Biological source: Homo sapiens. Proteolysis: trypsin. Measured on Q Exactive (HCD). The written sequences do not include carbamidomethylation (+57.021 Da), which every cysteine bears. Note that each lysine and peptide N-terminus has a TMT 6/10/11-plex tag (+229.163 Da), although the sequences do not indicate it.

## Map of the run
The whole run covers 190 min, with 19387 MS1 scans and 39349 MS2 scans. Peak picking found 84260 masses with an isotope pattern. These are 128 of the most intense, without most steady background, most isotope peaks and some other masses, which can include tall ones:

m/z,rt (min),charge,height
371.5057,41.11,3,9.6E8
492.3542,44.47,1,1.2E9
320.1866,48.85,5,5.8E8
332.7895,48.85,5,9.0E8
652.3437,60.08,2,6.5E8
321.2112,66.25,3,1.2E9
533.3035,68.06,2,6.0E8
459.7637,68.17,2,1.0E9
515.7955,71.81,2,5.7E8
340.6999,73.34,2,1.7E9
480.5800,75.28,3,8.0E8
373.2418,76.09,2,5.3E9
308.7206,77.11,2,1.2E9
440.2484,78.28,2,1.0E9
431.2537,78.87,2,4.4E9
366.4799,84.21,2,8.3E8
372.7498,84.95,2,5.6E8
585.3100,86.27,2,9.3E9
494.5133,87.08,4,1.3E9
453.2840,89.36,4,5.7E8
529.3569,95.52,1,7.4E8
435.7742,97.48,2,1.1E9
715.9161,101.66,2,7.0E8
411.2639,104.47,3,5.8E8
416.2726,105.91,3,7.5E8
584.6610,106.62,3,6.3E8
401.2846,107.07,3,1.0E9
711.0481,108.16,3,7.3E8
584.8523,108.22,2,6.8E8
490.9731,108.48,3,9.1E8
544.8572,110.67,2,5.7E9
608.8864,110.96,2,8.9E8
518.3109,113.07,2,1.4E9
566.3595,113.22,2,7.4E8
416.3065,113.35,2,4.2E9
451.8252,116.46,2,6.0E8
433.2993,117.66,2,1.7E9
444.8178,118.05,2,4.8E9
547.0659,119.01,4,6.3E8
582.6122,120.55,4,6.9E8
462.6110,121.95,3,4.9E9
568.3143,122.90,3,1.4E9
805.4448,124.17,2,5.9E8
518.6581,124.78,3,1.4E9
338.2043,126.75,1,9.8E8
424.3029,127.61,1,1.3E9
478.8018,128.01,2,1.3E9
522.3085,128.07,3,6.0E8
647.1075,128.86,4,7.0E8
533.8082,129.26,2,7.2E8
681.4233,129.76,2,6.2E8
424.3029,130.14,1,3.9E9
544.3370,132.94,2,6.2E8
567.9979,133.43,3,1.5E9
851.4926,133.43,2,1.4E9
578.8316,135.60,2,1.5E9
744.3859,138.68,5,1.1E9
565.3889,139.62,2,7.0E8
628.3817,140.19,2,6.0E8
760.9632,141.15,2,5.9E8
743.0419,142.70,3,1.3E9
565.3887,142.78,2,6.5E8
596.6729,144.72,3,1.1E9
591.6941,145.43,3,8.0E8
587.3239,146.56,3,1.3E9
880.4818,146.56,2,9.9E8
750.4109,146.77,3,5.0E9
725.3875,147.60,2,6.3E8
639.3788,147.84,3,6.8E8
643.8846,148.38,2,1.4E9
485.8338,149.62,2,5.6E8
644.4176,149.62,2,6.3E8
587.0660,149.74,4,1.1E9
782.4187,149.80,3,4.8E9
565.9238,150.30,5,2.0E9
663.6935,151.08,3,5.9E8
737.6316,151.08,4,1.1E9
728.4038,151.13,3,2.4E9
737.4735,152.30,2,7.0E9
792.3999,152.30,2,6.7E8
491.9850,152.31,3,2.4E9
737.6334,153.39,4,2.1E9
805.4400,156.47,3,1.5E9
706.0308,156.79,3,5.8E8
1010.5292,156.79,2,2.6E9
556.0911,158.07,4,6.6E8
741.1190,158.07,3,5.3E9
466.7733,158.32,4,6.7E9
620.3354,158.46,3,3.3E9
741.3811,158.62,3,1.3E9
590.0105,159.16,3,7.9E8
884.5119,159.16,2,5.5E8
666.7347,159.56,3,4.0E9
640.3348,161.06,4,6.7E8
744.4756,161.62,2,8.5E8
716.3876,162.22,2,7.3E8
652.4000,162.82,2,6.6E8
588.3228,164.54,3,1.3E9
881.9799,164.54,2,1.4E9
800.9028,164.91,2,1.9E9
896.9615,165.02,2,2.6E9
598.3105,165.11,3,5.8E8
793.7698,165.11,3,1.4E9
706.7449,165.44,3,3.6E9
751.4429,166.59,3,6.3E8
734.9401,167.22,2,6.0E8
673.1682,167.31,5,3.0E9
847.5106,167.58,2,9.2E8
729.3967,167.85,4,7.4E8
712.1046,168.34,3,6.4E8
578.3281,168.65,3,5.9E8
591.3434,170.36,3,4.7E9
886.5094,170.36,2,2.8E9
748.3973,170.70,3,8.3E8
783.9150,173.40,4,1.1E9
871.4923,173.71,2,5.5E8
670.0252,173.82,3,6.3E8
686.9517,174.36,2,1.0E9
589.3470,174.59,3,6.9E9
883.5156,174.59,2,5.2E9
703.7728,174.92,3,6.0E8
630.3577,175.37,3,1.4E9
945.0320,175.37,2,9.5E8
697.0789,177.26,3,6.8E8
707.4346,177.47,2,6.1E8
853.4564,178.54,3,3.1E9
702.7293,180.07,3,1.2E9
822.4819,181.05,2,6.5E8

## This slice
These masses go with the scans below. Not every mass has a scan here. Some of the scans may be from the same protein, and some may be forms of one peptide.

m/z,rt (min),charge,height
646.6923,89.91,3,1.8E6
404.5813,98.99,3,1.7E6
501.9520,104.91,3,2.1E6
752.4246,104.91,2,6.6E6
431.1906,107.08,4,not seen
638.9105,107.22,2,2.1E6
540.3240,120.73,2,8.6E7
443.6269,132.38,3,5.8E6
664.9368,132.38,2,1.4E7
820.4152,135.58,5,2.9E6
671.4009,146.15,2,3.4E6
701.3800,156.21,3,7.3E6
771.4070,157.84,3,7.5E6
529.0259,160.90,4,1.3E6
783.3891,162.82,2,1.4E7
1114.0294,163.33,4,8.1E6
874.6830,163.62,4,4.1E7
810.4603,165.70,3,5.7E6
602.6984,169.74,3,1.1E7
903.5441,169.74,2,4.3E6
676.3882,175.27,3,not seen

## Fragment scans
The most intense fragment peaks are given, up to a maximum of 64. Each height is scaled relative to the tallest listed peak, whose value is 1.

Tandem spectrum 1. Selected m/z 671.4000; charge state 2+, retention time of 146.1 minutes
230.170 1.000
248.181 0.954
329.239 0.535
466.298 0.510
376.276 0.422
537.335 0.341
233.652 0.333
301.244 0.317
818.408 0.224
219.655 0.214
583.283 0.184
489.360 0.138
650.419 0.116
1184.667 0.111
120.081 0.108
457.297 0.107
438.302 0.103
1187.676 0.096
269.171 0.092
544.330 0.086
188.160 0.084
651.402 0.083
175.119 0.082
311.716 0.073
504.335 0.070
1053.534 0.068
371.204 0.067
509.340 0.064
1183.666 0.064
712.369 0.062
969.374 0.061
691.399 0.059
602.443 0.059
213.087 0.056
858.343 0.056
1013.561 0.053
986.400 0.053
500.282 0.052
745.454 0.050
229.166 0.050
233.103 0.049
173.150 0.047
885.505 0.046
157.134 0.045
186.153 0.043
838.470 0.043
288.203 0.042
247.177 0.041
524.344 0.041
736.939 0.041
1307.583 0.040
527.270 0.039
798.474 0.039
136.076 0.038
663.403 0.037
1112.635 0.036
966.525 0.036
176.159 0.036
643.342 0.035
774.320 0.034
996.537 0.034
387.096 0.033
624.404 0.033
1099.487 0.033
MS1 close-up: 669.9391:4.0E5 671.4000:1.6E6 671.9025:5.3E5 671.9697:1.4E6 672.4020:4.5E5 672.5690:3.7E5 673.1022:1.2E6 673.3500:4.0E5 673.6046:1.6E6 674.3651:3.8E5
Ions assigned:
- imm F, 120.081
- cleaved tag, 230.170
- a1, 301.244
- b1, 329.239
- y1, 376.276
- b2, 457.297
- y2, 504.335
- b3, 544.330
- y3, 651.402
- a4, 663.403
- b4, 691.399
- y4, 798.474
- b5, 838.470
- y5, 885.505
- b6, 966.525
- y6-NH3, 996.537
- y6, 1013.561
ID: VQSFFQK [very strong, 99%]
Protein: Phosphatidylinositol 4-phosphate 3-kinase C2 domain-containing subunit alpha (PIK3C2A, O00443)

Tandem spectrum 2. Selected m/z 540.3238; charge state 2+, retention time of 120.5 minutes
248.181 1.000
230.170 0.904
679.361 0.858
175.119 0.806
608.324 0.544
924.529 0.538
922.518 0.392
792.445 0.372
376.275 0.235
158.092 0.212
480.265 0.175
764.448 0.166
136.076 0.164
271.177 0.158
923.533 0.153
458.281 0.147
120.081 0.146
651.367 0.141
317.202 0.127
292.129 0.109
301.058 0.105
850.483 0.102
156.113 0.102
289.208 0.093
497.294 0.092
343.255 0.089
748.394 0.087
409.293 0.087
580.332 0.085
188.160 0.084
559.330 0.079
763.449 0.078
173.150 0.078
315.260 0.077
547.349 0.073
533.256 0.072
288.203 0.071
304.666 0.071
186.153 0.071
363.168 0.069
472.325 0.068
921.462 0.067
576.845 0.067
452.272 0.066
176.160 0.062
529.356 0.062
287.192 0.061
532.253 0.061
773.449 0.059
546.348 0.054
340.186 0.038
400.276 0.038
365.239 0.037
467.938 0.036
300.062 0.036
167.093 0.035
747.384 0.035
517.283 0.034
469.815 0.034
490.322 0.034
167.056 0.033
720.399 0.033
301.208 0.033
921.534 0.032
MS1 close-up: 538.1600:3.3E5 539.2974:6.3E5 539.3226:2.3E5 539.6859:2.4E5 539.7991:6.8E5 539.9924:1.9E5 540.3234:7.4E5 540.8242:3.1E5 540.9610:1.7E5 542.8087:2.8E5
Ions assigned:
- imm Y, 136.076
- y1-NH3, 158.092
- y1, 175.119
- cleaved tag, 230.170
- y2-NH3, 271.177
- y2, 288.203
- a1, 289.208
- int. YGA, 292.129
- b1, 317.202
- int. YGAA, 363.168
- a2, 452.272
- y4, 472.325
- b2, 480.265
- a4, 580.332
- b4, 608.324
- a5, 651.367
- b5, 679.361
- y7, 763.449
- a6, 764.448
- b6, 792.445
ID: SYGAALLR [very strong, 99%]
Protein: Armadillo repeat-containing protein 5 (ARMC5, Q96C12)

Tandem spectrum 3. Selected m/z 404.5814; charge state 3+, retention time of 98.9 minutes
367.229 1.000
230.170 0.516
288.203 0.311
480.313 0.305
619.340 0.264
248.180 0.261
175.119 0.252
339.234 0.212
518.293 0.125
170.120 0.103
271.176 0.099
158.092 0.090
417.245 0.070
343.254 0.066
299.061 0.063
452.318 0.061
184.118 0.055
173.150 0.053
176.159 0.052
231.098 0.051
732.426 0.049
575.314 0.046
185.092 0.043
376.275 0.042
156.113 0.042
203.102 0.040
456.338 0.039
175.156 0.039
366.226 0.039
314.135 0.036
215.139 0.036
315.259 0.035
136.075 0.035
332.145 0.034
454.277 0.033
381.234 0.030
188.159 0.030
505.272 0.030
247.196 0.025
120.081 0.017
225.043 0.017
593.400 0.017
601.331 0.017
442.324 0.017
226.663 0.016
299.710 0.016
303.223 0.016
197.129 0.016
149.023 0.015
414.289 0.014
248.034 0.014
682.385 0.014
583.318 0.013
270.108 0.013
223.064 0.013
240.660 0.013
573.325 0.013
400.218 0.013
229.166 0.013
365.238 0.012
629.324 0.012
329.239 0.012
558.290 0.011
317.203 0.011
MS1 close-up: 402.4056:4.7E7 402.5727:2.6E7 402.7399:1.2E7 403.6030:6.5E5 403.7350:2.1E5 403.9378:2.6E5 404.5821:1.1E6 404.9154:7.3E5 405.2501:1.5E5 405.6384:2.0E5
Ions assigned:
- y1-NH3, 158.092
- y1, 175.119
- b1^2, 184.118
- int. TT-H2O, 185.092
- int. LT-H2O, 197.129
- int. TT, 203.102
- int. LT, 215.139
- cleaved tag, 230.170
- int. TE, 231.098
- b2^2, 240.660
- y2-NH3, 271.176
- y2, 288.203
- int. TTE-H2O, 314.135
- int. TTE, 332.145
- a1, 339.234
- b1, 367.229
- y3-NH3, 400.218
- y3, 417.245
- a2, 452.318
- b2, 480.313
- y4, 518.293
- b3, 593.400
- y5-H2O, 601.331
- y5, 619.340
- y6, 732.426
ID: HILTTELR [very strong, 99%]
Protein: Transformation/transcription domain-associated protein (TRRAP, Q9Y4A5)

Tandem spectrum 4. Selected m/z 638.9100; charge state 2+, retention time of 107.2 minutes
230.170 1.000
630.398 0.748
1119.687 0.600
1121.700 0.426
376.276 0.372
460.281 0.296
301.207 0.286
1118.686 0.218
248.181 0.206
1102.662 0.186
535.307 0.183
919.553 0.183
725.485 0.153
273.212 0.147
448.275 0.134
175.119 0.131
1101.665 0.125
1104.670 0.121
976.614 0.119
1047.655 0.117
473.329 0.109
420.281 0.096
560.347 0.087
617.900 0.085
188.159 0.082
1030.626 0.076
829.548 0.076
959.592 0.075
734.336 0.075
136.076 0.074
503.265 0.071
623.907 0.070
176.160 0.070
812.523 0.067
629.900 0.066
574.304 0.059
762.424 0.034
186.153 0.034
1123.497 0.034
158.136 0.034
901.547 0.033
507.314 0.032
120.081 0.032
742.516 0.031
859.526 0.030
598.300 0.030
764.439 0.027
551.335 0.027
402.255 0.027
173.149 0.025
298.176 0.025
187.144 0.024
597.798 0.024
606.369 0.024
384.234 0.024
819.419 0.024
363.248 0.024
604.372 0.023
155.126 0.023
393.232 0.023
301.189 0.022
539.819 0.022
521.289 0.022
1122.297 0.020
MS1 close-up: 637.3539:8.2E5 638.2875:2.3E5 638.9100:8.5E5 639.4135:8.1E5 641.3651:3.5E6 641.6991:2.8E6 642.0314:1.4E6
Ions assigned:
- imm F, 120.081
- cleaved tag, 230.170
- a1, 273.212
- int. SPL, 298.176
- b1, 301.207
- y4-NH3^2, 363.248
- y1, 376.276
- a2, 420.281
- b2, 448.275
- a3, 507.314
- b3, 535.307
- prec-H2O^2, 629.900
- prec-NH3^2, 630.398
- y4-NH3, 725.485
- y4, 742.516
- y5-NH3, 812.523
- y5, 829.548
- b6, 901.547
- y6-NH3, 959.592
- y6, 976.614
ID: AFSPLRK [moderate, 80%]
Protein: Biglycan (BGN, P21810), if the peptide is right

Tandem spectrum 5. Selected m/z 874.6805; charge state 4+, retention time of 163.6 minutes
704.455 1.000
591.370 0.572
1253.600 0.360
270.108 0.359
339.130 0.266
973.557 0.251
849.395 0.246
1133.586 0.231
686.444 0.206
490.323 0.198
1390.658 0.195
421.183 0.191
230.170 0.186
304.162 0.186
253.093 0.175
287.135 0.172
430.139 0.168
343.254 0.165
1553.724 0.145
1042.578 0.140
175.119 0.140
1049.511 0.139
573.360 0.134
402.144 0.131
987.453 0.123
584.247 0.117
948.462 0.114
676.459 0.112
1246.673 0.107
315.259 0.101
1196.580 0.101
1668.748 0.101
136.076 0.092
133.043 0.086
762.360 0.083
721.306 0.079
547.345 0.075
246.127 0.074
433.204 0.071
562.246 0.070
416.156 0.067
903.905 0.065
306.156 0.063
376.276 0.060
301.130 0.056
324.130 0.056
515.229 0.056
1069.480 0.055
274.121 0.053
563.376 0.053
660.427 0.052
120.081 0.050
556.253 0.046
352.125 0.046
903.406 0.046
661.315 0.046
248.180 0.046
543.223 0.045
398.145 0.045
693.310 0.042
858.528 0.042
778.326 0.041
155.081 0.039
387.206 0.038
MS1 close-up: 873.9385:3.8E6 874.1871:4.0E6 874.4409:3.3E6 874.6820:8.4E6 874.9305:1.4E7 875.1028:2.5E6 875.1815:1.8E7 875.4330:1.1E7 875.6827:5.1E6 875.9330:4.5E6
Ions assigned:
- imm F, 120.081
- imm C(cam), 133.043
- imm Y, 136.076
- int. PG, 155.081
- y1, 175.119
- cleaved tag, 230.170
- int. CL-CO, 246.127
- int. HD, 253.093
- int. PGD, 270.108
- int. CL, 274.121
- y2-NH3, 287.135
- int. YH, 301.130
- y2, 304.162
- int. PAH, 306.156
- a1, 315.259
- int. AHD, 324.130
- b1, 343.254
- int. CLI, 387.206
- int. HDY, 416.156
- int. PAHD, 421.183
- int. PGDC, 430.139
- y3, 433.204
- b2, 490.323
- int. PGDCL, 543.223
- y4, 562.246
- a3, 563.376
- b3-H2O, 573.360
- int. PAHDY, 584.247
- b3, 591.370
- y5, 661.315
- a4, 676.459
- b4-H2O, 686.444
- b4, 704.455
- int. PAHDYH, 721.306
- y6, 762.360
- y7, 849.395
- b6, 858.528
- y15^2, 903.406
- y15^2 M+1, 903.905
- y8, 948.462
- b7, 973.557
- y17^2, 987.453
- y9, 1049.511
- b8, 1133.586
- y10, 1196.580
- b9, 1246.673
- y11, 1253.600
- y12, 1390.658
- y13, 1553.724
- y14, 1668.748
ID: IFTLPGDCLIYPAHDYHGFTVSTVEEER [very strong, 99%]
Protein: Persulfide dioxygenase ETHE1, mitochondrial (ETHE1, O95571)

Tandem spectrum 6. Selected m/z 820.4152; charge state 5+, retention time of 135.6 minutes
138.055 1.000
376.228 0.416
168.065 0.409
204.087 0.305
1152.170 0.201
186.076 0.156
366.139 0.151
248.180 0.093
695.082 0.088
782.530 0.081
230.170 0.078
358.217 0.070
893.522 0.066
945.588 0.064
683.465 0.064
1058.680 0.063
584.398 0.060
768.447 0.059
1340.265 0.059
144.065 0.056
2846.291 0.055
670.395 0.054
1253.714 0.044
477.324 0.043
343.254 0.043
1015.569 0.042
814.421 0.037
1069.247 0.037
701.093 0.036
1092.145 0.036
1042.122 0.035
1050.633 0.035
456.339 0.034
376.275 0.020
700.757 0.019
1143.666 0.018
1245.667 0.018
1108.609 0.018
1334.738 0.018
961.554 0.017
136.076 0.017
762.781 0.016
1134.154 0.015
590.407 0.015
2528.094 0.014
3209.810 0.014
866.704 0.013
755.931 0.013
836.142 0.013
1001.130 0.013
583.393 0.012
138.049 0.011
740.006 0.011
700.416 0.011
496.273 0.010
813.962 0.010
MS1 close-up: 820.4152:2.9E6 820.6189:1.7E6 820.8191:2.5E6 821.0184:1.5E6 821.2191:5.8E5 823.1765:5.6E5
Ions assigned:
- imm Y, 136.076
- oxonium HexNAc fragment, 138.055
- oxonium HexNAc fragment, 144.065
- oxonium HexNAc-2H2O, 168.065
- oxonium HexNAc-H2O, 186.076
- oxonium HexNAc, 204.087
- cleaved tag, 230.170
- b1, 343.254
- oxonium HexHexNAc, 366.139
- y1, 376.275
- b2, 456.339
- y2, 477.324
- b3, 584.398
- y3, 590.407
- b4, 683.465
- Y0^3, 700.757
- Y0^3 M+1, 701.093
- b11^2, 755.931
- Y1^3, 768.447
- b5, 782.530
- y12-H2O^2, 813.962
- Y2^3, 836.142
- b6, 945.588
- Y0^2, 1050.633
- b7, 1058.680
- Y1^2, 1152.170
- Y2^2, 1253.714
- Y3^2, 1334.738
ID: LLQVVYLHSNNITK with an N-glycan of about 1997 Da, composition not settled, taking the precursor as the M+1 isotope peak [strong, 90%]
Protein: Biglycan (BGN, P21810)

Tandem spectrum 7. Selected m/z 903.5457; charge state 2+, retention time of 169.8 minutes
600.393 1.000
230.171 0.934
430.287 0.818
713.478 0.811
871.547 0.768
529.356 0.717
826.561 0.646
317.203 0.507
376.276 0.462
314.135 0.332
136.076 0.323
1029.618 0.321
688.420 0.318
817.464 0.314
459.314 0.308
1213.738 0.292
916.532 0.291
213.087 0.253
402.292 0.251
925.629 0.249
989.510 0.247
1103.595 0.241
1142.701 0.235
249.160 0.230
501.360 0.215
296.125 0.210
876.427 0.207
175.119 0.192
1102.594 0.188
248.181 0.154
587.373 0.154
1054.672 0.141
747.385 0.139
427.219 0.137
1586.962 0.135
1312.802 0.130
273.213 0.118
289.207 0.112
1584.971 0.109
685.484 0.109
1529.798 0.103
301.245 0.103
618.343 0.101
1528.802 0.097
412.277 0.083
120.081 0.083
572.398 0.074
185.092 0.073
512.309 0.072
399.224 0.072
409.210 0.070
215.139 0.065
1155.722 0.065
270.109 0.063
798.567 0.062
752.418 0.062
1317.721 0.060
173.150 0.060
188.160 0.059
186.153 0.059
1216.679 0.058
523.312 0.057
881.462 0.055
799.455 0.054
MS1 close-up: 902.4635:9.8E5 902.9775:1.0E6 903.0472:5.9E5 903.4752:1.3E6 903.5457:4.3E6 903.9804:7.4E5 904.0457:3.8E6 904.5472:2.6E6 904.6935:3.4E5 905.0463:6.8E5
Ions assigned:
- cleaved tag, 230.171
- a1, 289.207
- b1, 317.203
- y1, 376.276
- a2, 402.292
- b2-H2O, 412.277
- b2, 430.287
- y2-CH4SO, 459.314
- a3, 501.360
- y2, 523.312
- b3, 529.356
- a4, 572.398
- y3-CH4SO, 587.373
- b4, 600.393
- a5, 685.484
- y4-CH4SO, 688.420
- b5, 713.478
- y4, 752.418
- a6, 798.567
- y5-CH4SO, 817.464
- b6, 826.561
- prec-CH4SO^2, 871.547
- y5, 881.462
- y6-CH4SO, 916.532
- b7, 925.629
- y7-CH4SO, 1029.618
- b8, 1054.672
- y8-CH4SO, 1142.701
- b9, 1155.722
- y9-CH4SO, 1213.738
- y10-CH4SO, 1312.802
ID: SLVALLVETQM(ox)K [very strong, 99%]
Protein: SWI/SNF complex subunit SMARCC2 (SMARCC2, Q8TAQ2) (or a close relative)

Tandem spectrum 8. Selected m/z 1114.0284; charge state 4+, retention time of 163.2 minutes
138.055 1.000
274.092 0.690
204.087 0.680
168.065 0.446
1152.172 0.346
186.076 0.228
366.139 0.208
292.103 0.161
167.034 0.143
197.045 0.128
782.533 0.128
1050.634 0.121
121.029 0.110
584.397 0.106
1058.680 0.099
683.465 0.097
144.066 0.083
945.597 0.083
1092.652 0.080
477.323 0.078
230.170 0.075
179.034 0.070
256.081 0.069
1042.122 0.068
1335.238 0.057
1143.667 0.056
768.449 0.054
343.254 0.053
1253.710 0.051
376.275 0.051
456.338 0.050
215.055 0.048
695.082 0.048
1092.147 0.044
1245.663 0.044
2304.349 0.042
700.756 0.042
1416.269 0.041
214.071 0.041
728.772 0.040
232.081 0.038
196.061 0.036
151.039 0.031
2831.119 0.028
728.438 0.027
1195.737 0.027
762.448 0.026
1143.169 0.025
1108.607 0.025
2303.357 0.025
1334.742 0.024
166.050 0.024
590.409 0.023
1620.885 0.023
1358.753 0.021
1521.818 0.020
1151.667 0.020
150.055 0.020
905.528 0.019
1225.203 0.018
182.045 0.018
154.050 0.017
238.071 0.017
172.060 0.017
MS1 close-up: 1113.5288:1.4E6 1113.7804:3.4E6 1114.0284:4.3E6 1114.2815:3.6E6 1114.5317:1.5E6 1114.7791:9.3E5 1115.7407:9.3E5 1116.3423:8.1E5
Ions assigned:
- oxonium HexNAc fragment, 138.055
- oxonium HexNAc fragment, 144.066
- oxonium HexNAc-2H2O, 168.065
- oxonium HexNAc-H2O, 186.076
- oxonium HexNAc, 204.087
- cleaved tag, 230.170
- oxonium NeuAc-H2O, 274.092
- oxonium NeuAc, 292.103
- b1, 343.254
- oxonium HexHexNAc, 366.139
- y1, 376.275
- b2, 456.338
- y2, 477.323
- b3, 584.397
- y3, 590.409
- b4, 683.465
- Y0^3, 700.756
- Y1^3, 768.449
- b5, 782.533
- y6, 905.528
- b6, 945.597
- Y0^2, 1050.634
- b7, 1058.680
- Y1^2, 1152.172
- b8, 1195.737
- Y1+Fuc^2, 1225.203
- Y2^2, 1253.710
- Y3^2, 1334.742
- Y3^2 M+1, 1335.238
ID: LLQVVYLHSNN(HexNAc4Hex5Fuc1NeuAc2)ITK with an M+2 precursor [strong, 90%]
Protein: Biglycan (BGN, P21810)

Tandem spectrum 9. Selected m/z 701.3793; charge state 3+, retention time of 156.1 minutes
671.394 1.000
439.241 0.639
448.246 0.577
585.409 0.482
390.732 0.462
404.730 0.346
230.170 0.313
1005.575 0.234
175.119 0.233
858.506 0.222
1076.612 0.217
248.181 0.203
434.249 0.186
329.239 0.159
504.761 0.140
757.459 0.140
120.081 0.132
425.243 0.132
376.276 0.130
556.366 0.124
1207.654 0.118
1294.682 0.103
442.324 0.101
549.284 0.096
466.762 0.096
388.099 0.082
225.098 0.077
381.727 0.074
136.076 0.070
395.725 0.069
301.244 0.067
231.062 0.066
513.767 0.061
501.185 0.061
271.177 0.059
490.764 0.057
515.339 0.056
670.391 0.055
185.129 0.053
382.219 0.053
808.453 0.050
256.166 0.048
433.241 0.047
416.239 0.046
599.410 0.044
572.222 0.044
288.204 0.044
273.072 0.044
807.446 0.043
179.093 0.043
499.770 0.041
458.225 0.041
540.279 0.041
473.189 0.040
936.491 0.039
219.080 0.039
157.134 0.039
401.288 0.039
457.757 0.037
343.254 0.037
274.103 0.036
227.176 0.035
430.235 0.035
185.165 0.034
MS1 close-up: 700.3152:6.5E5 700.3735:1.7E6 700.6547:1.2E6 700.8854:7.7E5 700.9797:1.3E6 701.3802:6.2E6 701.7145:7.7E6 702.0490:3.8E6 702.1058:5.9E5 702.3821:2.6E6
Ions assigned:
- imm F, 120.081
- int. AL-CO, 157.134
- y1, 175.119
- int. AL, 185.129
- int. SM, 219.080
- int. HS, 225.098
- int. LL, 227.176
- cleaved tag, 230.170
- y2-NH3, 271.177
- int. TGD, 274.103
- y2, 288.204
- a1, 301.244
- b1, 329.239
- b5-H2O^2, 395.725
- y3, 401.288
- b5^2, 404.730
- b6-H2O^2, 439.241
- b2, 442.324
- b6^2, 448.246
- b7-H2O^2, 504.761
- b7^2, 513.767
- b8-H2O^2, 540.279
- b8^2, 549.284
- b3, 556.366
- y5, 585.409
- b4, 671.394
- y7, 757.459
- b5, 808.453
- y8, 858.506
- y9, 1005.575
- y10, 1076.612
- y11, 1207.654
- y12, 1294.682
ID: VLNDHSMAFTGDALLIR [very strong, 99%]
Protein: Persulfide dioxygenase ETHE1, mitochondrial (ETHE1, O95571)

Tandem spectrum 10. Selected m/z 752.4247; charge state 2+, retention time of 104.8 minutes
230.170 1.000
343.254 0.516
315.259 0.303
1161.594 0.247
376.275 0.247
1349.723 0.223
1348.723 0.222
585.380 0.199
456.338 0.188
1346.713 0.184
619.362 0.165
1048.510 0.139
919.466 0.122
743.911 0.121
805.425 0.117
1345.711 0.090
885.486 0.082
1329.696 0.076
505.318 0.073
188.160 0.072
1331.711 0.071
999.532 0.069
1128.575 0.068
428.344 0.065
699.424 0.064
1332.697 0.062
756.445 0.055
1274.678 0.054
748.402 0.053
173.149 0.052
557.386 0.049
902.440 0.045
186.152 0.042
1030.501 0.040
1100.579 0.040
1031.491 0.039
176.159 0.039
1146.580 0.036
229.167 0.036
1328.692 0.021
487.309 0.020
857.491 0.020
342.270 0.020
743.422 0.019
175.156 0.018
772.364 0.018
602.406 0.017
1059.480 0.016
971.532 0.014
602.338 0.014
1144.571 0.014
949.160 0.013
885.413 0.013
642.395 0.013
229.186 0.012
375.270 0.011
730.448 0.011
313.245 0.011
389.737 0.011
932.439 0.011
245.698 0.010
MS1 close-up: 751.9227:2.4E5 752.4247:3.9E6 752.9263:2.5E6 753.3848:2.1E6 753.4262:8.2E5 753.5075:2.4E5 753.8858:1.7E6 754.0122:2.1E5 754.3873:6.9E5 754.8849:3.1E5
Ions assigned:
- cleaved tag, 230.170
- a1, 315.259
- b1, 343.254
- y1, 376.275
- a2, 428.344
- b2, 456.338
- y2-H2O, 487.309
- y2, 505.318
- a3, 557.386
- b3, 585.380
- y3-NH3, 602.338
- y3, 619.362
- b4, 699.424
- prec-H2O^2, 743.422
- prec-NH3^2, 743.911
- y4, 748.402
- b5, 756.445
- y5, 805.425
- a6, 857.491
- b6, 885.486
- y6-NH3, 902.440
- y6, 919.466
- a7, 971.532
- b7, 999.532
- y7-H2O, 1030.501
- y7-NH3, 1031.491
- y7, 1048.510
- a8, 1100.579
- b8, 1128.575
- y8-NH3, 1144.571
- y8, 1161.594
ID: IIENGENEK [very strong, 99%]
Protein: Oligoribonuclease, mitochondrial (REXO2, Q9Y3B8)

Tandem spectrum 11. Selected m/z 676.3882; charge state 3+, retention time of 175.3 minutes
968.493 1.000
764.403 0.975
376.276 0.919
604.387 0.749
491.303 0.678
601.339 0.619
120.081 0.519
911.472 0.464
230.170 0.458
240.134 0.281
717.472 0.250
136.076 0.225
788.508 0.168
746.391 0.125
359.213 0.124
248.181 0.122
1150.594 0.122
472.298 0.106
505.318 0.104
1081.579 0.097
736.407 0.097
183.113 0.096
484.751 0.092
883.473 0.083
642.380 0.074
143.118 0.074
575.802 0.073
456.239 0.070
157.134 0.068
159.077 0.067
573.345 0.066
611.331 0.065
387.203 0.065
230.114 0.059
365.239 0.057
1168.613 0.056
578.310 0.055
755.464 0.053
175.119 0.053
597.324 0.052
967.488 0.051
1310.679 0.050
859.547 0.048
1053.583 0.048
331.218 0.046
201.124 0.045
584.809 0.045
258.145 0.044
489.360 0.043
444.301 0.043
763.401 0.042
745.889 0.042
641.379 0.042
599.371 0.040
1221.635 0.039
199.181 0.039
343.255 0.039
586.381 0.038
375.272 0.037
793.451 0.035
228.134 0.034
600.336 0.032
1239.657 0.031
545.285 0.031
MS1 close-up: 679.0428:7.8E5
Ions assigned:
- imm F, 120.081
- imm Y, 136.076
- int. SA, 159.077
- int. LS-H2O, 183.113
- int. LS, 201.124
- int. SAA, 230.114
- cleaved tag, 230.170
- int. GLS-H2O, 240.134
- int. GLS, 258.145
- a1, 331.218
- b1, 359.213
- y1, 376.276
- a2, 444.301
- b2, 472.298
- y2, 491.303
- a3, 573.345
- y3-H2O, 586.381
- b3, 601.339
- y3, 604.387
- y4, 717.472
- a4, 736.407
- b4-H2O, 746.391
- b4, 764.403
- y5, 788.508
- y6, 859.547
- a5, 883.473
- b5, 911.472
- b6, 968.493
- a7, 1053.583
- b7, 1081.579
- b8-H2O, 1150.594
- b8, 1168.613
- b9-H2O, 1221.635
- b9, 1239.657
- b10, 1310.679
ID: ELEYFGLSAAILDK [very strong, 99%]
Protein: General transcription factor 3C polypeptide 3 (GTF3C3, Q9Y5Q9)

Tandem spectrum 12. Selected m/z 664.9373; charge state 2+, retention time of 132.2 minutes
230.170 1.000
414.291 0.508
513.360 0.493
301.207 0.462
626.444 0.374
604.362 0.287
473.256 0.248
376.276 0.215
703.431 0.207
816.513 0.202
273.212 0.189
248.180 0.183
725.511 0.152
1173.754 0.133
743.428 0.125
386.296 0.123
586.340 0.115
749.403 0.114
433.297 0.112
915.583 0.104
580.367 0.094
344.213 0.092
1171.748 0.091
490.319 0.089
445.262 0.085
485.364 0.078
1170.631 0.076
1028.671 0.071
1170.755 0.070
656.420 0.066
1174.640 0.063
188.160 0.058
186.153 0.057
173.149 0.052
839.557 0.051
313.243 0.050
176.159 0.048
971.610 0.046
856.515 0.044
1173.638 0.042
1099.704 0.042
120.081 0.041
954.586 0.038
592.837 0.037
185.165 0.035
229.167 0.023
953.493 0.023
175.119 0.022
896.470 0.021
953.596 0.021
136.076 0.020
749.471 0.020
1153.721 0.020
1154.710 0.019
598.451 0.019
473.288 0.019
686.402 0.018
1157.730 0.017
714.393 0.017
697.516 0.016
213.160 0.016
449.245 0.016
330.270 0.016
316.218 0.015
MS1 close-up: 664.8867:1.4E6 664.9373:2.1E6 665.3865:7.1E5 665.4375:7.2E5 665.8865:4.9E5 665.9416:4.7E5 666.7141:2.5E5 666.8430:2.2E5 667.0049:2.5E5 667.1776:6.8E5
Ions assigned:
- int. LV-CO, 185.165
- int. LV, 213.160
- cleaved tag, 230.170
- a1, 273.212
- b1, 301.207
- y1, 376.276
- a2, 386.296
- b2, 414.291
- y2-NH3, 473.288
- a3, 485.364
- y2, 490.319
- b3, 513.360
- a4, 598.451
- y3, 604.362
- b4, 626.444
- prec-NH3^2, 656.420
- y4-NH3, 686.402
- a5, 697.516
- y4, 703.431
- b5, 725.511
- y5, 816.513
- b6, 839.557
- y6, 915.583
- b7, 953.596
- y7, 1028.671
ID: ALVLVNNK [very strong, 99%]
Protein: Biglycan (BGN, P21810)

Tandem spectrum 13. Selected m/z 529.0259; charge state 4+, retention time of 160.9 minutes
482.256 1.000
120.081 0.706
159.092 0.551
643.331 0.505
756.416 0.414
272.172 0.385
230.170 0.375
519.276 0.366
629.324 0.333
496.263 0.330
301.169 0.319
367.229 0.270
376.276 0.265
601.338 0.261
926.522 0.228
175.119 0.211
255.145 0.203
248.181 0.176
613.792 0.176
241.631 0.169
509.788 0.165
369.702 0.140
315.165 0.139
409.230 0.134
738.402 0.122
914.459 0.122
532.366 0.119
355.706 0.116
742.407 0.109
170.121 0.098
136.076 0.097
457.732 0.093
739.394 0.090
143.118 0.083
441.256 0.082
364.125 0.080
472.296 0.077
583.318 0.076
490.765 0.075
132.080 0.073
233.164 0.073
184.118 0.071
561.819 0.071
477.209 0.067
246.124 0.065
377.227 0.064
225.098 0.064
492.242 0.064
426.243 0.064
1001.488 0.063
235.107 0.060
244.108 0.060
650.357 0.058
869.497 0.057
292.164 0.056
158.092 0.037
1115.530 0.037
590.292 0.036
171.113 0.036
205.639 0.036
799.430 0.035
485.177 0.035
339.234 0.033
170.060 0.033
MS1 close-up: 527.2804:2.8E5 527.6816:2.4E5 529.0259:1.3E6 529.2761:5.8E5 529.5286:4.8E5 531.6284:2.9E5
Ions assigned:
- imm F, 120.081
- int. LG-CO, 143.118
- y1-NH3, 158.092
- imm W, 159.092
- int. LG, 171.113
- y1, 175.119
- b1^2, 184.118
- int. SH, 225.098
- cleaved tag, 230.170
- int. FS, 235.107
- b2^2, 241.631
- int. WG, 244.108
- y2-NH3, 255.145
- y2, 272.172
- b3^2, 315.165
- a1, 339.234
- b1, 367.229
- y6-H2O^2, 369.702
- y3, 409.230
- y7-H2O^2, 426.243
- b6^2, 457.732
- b2, 482.256
- b7-H2O^2, 492.242
- y4, 496.263
- b9-H2O^2, 613.792
- b3, 629.324
- y5, 643.331
- y6-H2O, 738.402
- y6-NH3, 739.394
- b4, 742.407
- y6, 756.416
- b5, 799.430
- y7, 869.497
- b6, 914.459
- y8, 926.522
- b7, 1001.488
ID: HDFLGDSWGILFSHPR [very strong, 99%]
Protein: Peroxiredoxin-6 (PRDX6, P30041)

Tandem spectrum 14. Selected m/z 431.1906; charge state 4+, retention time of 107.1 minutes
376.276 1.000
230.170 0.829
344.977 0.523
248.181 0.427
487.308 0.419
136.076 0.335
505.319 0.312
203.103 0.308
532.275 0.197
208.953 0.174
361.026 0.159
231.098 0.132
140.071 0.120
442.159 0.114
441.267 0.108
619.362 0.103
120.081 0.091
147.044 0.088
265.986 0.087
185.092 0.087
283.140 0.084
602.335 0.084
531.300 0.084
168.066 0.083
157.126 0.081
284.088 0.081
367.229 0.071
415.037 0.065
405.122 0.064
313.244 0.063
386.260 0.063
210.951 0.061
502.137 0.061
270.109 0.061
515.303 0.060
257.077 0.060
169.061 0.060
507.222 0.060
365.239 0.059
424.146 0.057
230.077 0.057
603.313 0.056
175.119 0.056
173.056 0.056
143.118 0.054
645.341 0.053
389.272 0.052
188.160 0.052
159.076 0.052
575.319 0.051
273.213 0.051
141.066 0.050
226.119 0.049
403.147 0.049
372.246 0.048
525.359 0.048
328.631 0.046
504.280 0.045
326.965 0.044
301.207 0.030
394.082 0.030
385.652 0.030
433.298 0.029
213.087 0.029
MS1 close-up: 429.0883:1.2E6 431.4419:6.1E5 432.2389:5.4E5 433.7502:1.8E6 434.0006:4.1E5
Ions assigned: no ion series assigned
ID: none found

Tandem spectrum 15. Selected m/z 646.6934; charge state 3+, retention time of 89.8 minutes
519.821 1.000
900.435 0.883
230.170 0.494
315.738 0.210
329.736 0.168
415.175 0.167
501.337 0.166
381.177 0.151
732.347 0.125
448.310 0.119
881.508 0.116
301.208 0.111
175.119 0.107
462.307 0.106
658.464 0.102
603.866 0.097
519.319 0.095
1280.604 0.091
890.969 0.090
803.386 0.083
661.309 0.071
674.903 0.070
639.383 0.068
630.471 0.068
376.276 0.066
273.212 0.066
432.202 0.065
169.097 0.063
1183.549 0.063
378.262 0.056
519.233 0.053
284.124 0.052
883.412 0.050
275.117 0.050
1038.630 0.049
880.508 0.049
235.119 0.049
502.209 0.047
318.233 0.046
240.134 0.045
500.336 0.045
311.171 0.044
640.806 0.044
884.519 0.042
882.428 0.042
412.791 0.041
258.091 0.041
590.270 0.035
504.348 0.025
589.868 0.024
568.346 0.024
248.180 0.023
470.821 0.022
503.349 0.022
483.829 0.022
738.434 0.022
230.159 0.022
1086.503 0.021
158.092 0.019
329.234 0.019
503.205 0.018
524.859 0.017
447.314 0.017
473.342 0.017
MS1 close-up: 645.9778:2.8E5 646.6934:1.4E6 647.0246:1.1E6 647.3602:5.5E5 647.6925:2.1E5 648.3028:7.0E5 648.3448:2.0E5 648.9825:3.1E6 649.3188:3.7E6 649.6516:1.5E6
Ions assigned:
- y1-NH3, 158.092
- int. PA, 169.097
- y1, 175.119
- cleaved tag, 230.170
- int. PAA, 240.134
- int. PC, 258.091
- a1, 273.212
- int. PAD, 284.124
- b1, 301.208
- int. PAAA, 311.171
- b2^2, 329.736
- b3^2, 378.262
- int. PPAD, 381.177
- y3-NH3, 415.175
- y3, 432.202
- b5^2, 462.307
- y4-NH3, 502.209
- y4, 519.233
- b6^2, 519.821
- b7^2, 568.346
- y5, 590.270
- b8^2, 603.866
- a2, 630.471
- b9^2, 639.383
- y13^2, 640.806
- b2, 658.464
- y6, 661.309
- b10^2, 674.903
- y7, 732.347
- y8, 803.386
- y9-H2O, 882.428
- y9-NH3, 883.412
- y9, 900.435
- b6, 1038.630
- y11, 1086.503
- y12, 1183.549
- y13, 1280.604
ID: AKPPADPAAAASPCR [very strong, 99%]
Protein: Egl nine homolog 1 (EGLN1, Q9GZT9)

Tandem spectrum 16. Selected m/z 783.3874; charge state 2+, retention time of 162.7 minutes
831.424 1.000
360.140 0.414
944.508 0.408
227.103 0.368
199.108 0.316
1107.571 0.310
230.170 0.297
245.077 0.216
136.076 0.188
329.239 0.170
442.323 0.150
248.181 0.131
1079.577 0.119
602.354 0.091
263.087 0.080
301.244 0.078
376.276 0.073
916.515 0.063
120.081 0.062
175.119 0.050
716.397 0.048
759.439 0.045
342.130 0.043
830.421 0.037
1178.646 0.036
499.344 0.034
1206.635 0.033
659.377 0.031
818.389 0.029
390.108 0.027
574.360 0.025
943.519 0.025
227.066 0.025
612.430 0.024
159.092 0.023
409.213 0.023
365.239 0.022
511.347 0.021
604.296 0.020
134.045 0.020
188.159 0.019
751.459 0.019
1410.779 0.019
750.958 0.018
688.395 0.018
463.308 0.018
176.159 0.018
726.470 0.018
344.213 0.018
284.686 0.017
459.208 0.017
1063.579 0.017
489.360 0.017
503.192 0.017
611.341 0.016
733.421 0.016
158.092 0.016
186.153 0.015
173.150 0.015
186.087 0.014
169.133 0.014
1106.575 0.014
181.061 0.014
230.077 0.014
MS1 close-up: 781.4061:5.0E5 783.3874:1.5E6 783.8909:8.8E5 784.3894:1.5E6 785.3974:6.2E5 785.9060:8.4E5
Ions assigned:
- y1, 134.045
- imm Y, 136.076
- int. PE-CO, 199.108
- int. PE, 227.103
- int. GGD, 230.077
- cleaved tag, 230.170
- y2-H2O, 245.077
- y2, 263.087
- a1, 301.244
- b1, 329.239
- y3-H2O, 342.130
- y3, 360.140
- int. CGGD, 390.108
- b2, 442.323
- y4, 459.208
- a3, 574.360
- b3, 602.354
- b4, 659.377
- b5, 716.397
- b6, 831.424
- a7, 916.515
- b7, 944.508
- a8, 1079.577
- b8, 1107.571
- a9, 1178.646
- b9, 1206.635
ID: VLCGGDIYVPED [very strong, 99%]
Protein: 4-trimethylaminobutyraldehyde dehydrogenase (ALDH9A1, P49189)

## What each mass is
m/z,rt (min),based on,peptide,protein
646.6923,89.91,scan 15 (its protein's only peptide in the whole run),AKPPADPAAAASPCR,EGLN1 (rests on one peptide)
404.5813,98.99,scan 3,HILTTELR,TRRAP
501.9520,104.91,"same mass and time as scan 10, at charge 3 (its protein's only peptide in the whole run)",IIENGENEK,REXO2 (rests on one peptide)
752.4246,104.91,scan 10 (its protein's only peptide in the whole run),IIENGENEK,REXO2 (rests on one peptide)
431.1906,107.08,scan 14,unknown,-
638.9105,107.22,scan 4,AFSPLRK (uncertain),"BGN, if the peptide is right"
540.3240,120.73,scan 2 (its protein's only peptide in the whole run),SYGAALLR,ARMC5 (rests on one peptide)
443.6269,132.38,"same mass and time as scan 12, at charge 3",ALVLVNNK,BGN
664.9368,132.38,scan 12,ALVLVNNK,BGN
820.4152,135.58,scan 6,"LLQVVYLHSNNITK, glycosylated (about 1997 Da of glycan, composition uncertain), taking the precursor as the M+1 isotope peak",BGN
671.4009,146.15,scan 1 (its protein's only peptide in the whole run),VQSFFQK,PIK3C2A (rests on one peptide)
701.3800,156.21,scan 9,VLNDHSMAFTGDALLIR,ETHE1
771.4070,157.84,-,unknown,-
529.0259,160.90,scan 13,HDFLGDSWGILFSHPR,PRDX6
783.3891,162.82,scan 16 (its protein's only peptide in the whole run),VLCGGDIYVPED,ALDH9A1 (rests on one peptide)
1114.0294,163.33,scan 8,LLQVVYLHSNN(HexNAc4Hex5Fuc1NeuAc2)ITK with an M+2 precursor,BGN
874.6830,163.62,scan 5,IFTLPGDCLIYPAHDYHGFTVSTVEEER,ETHE1
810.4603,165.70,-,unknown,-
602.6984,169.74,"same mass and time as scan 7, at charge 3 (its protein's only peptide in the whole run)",SLVALLVETQM(ox)K,SMARCC2 (or a close relative) (rests on one peptide)
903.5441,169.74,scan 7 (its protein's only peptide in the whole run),SLVALLVETQM(ox)K,SMARCC2 (or a close relative) (rests on one peptide)
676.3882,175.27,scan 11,ELEYFGLSAAILDK,GTF3C3

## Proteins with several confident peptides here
- Scans 5 and 9: 2 peptides of Persulfide dioxygenase ETHE1, mitochondrial (ETHE1, O95571). These scans cover residues 143-159 and 182-209 of its 254 residues.
- Scans 6, 8 and 12: 2 peptides of Biglycan (BGN, P21810). These scans cover residues 118-125 and 301-314 of its 368 residues. Scan 4 may belong here too.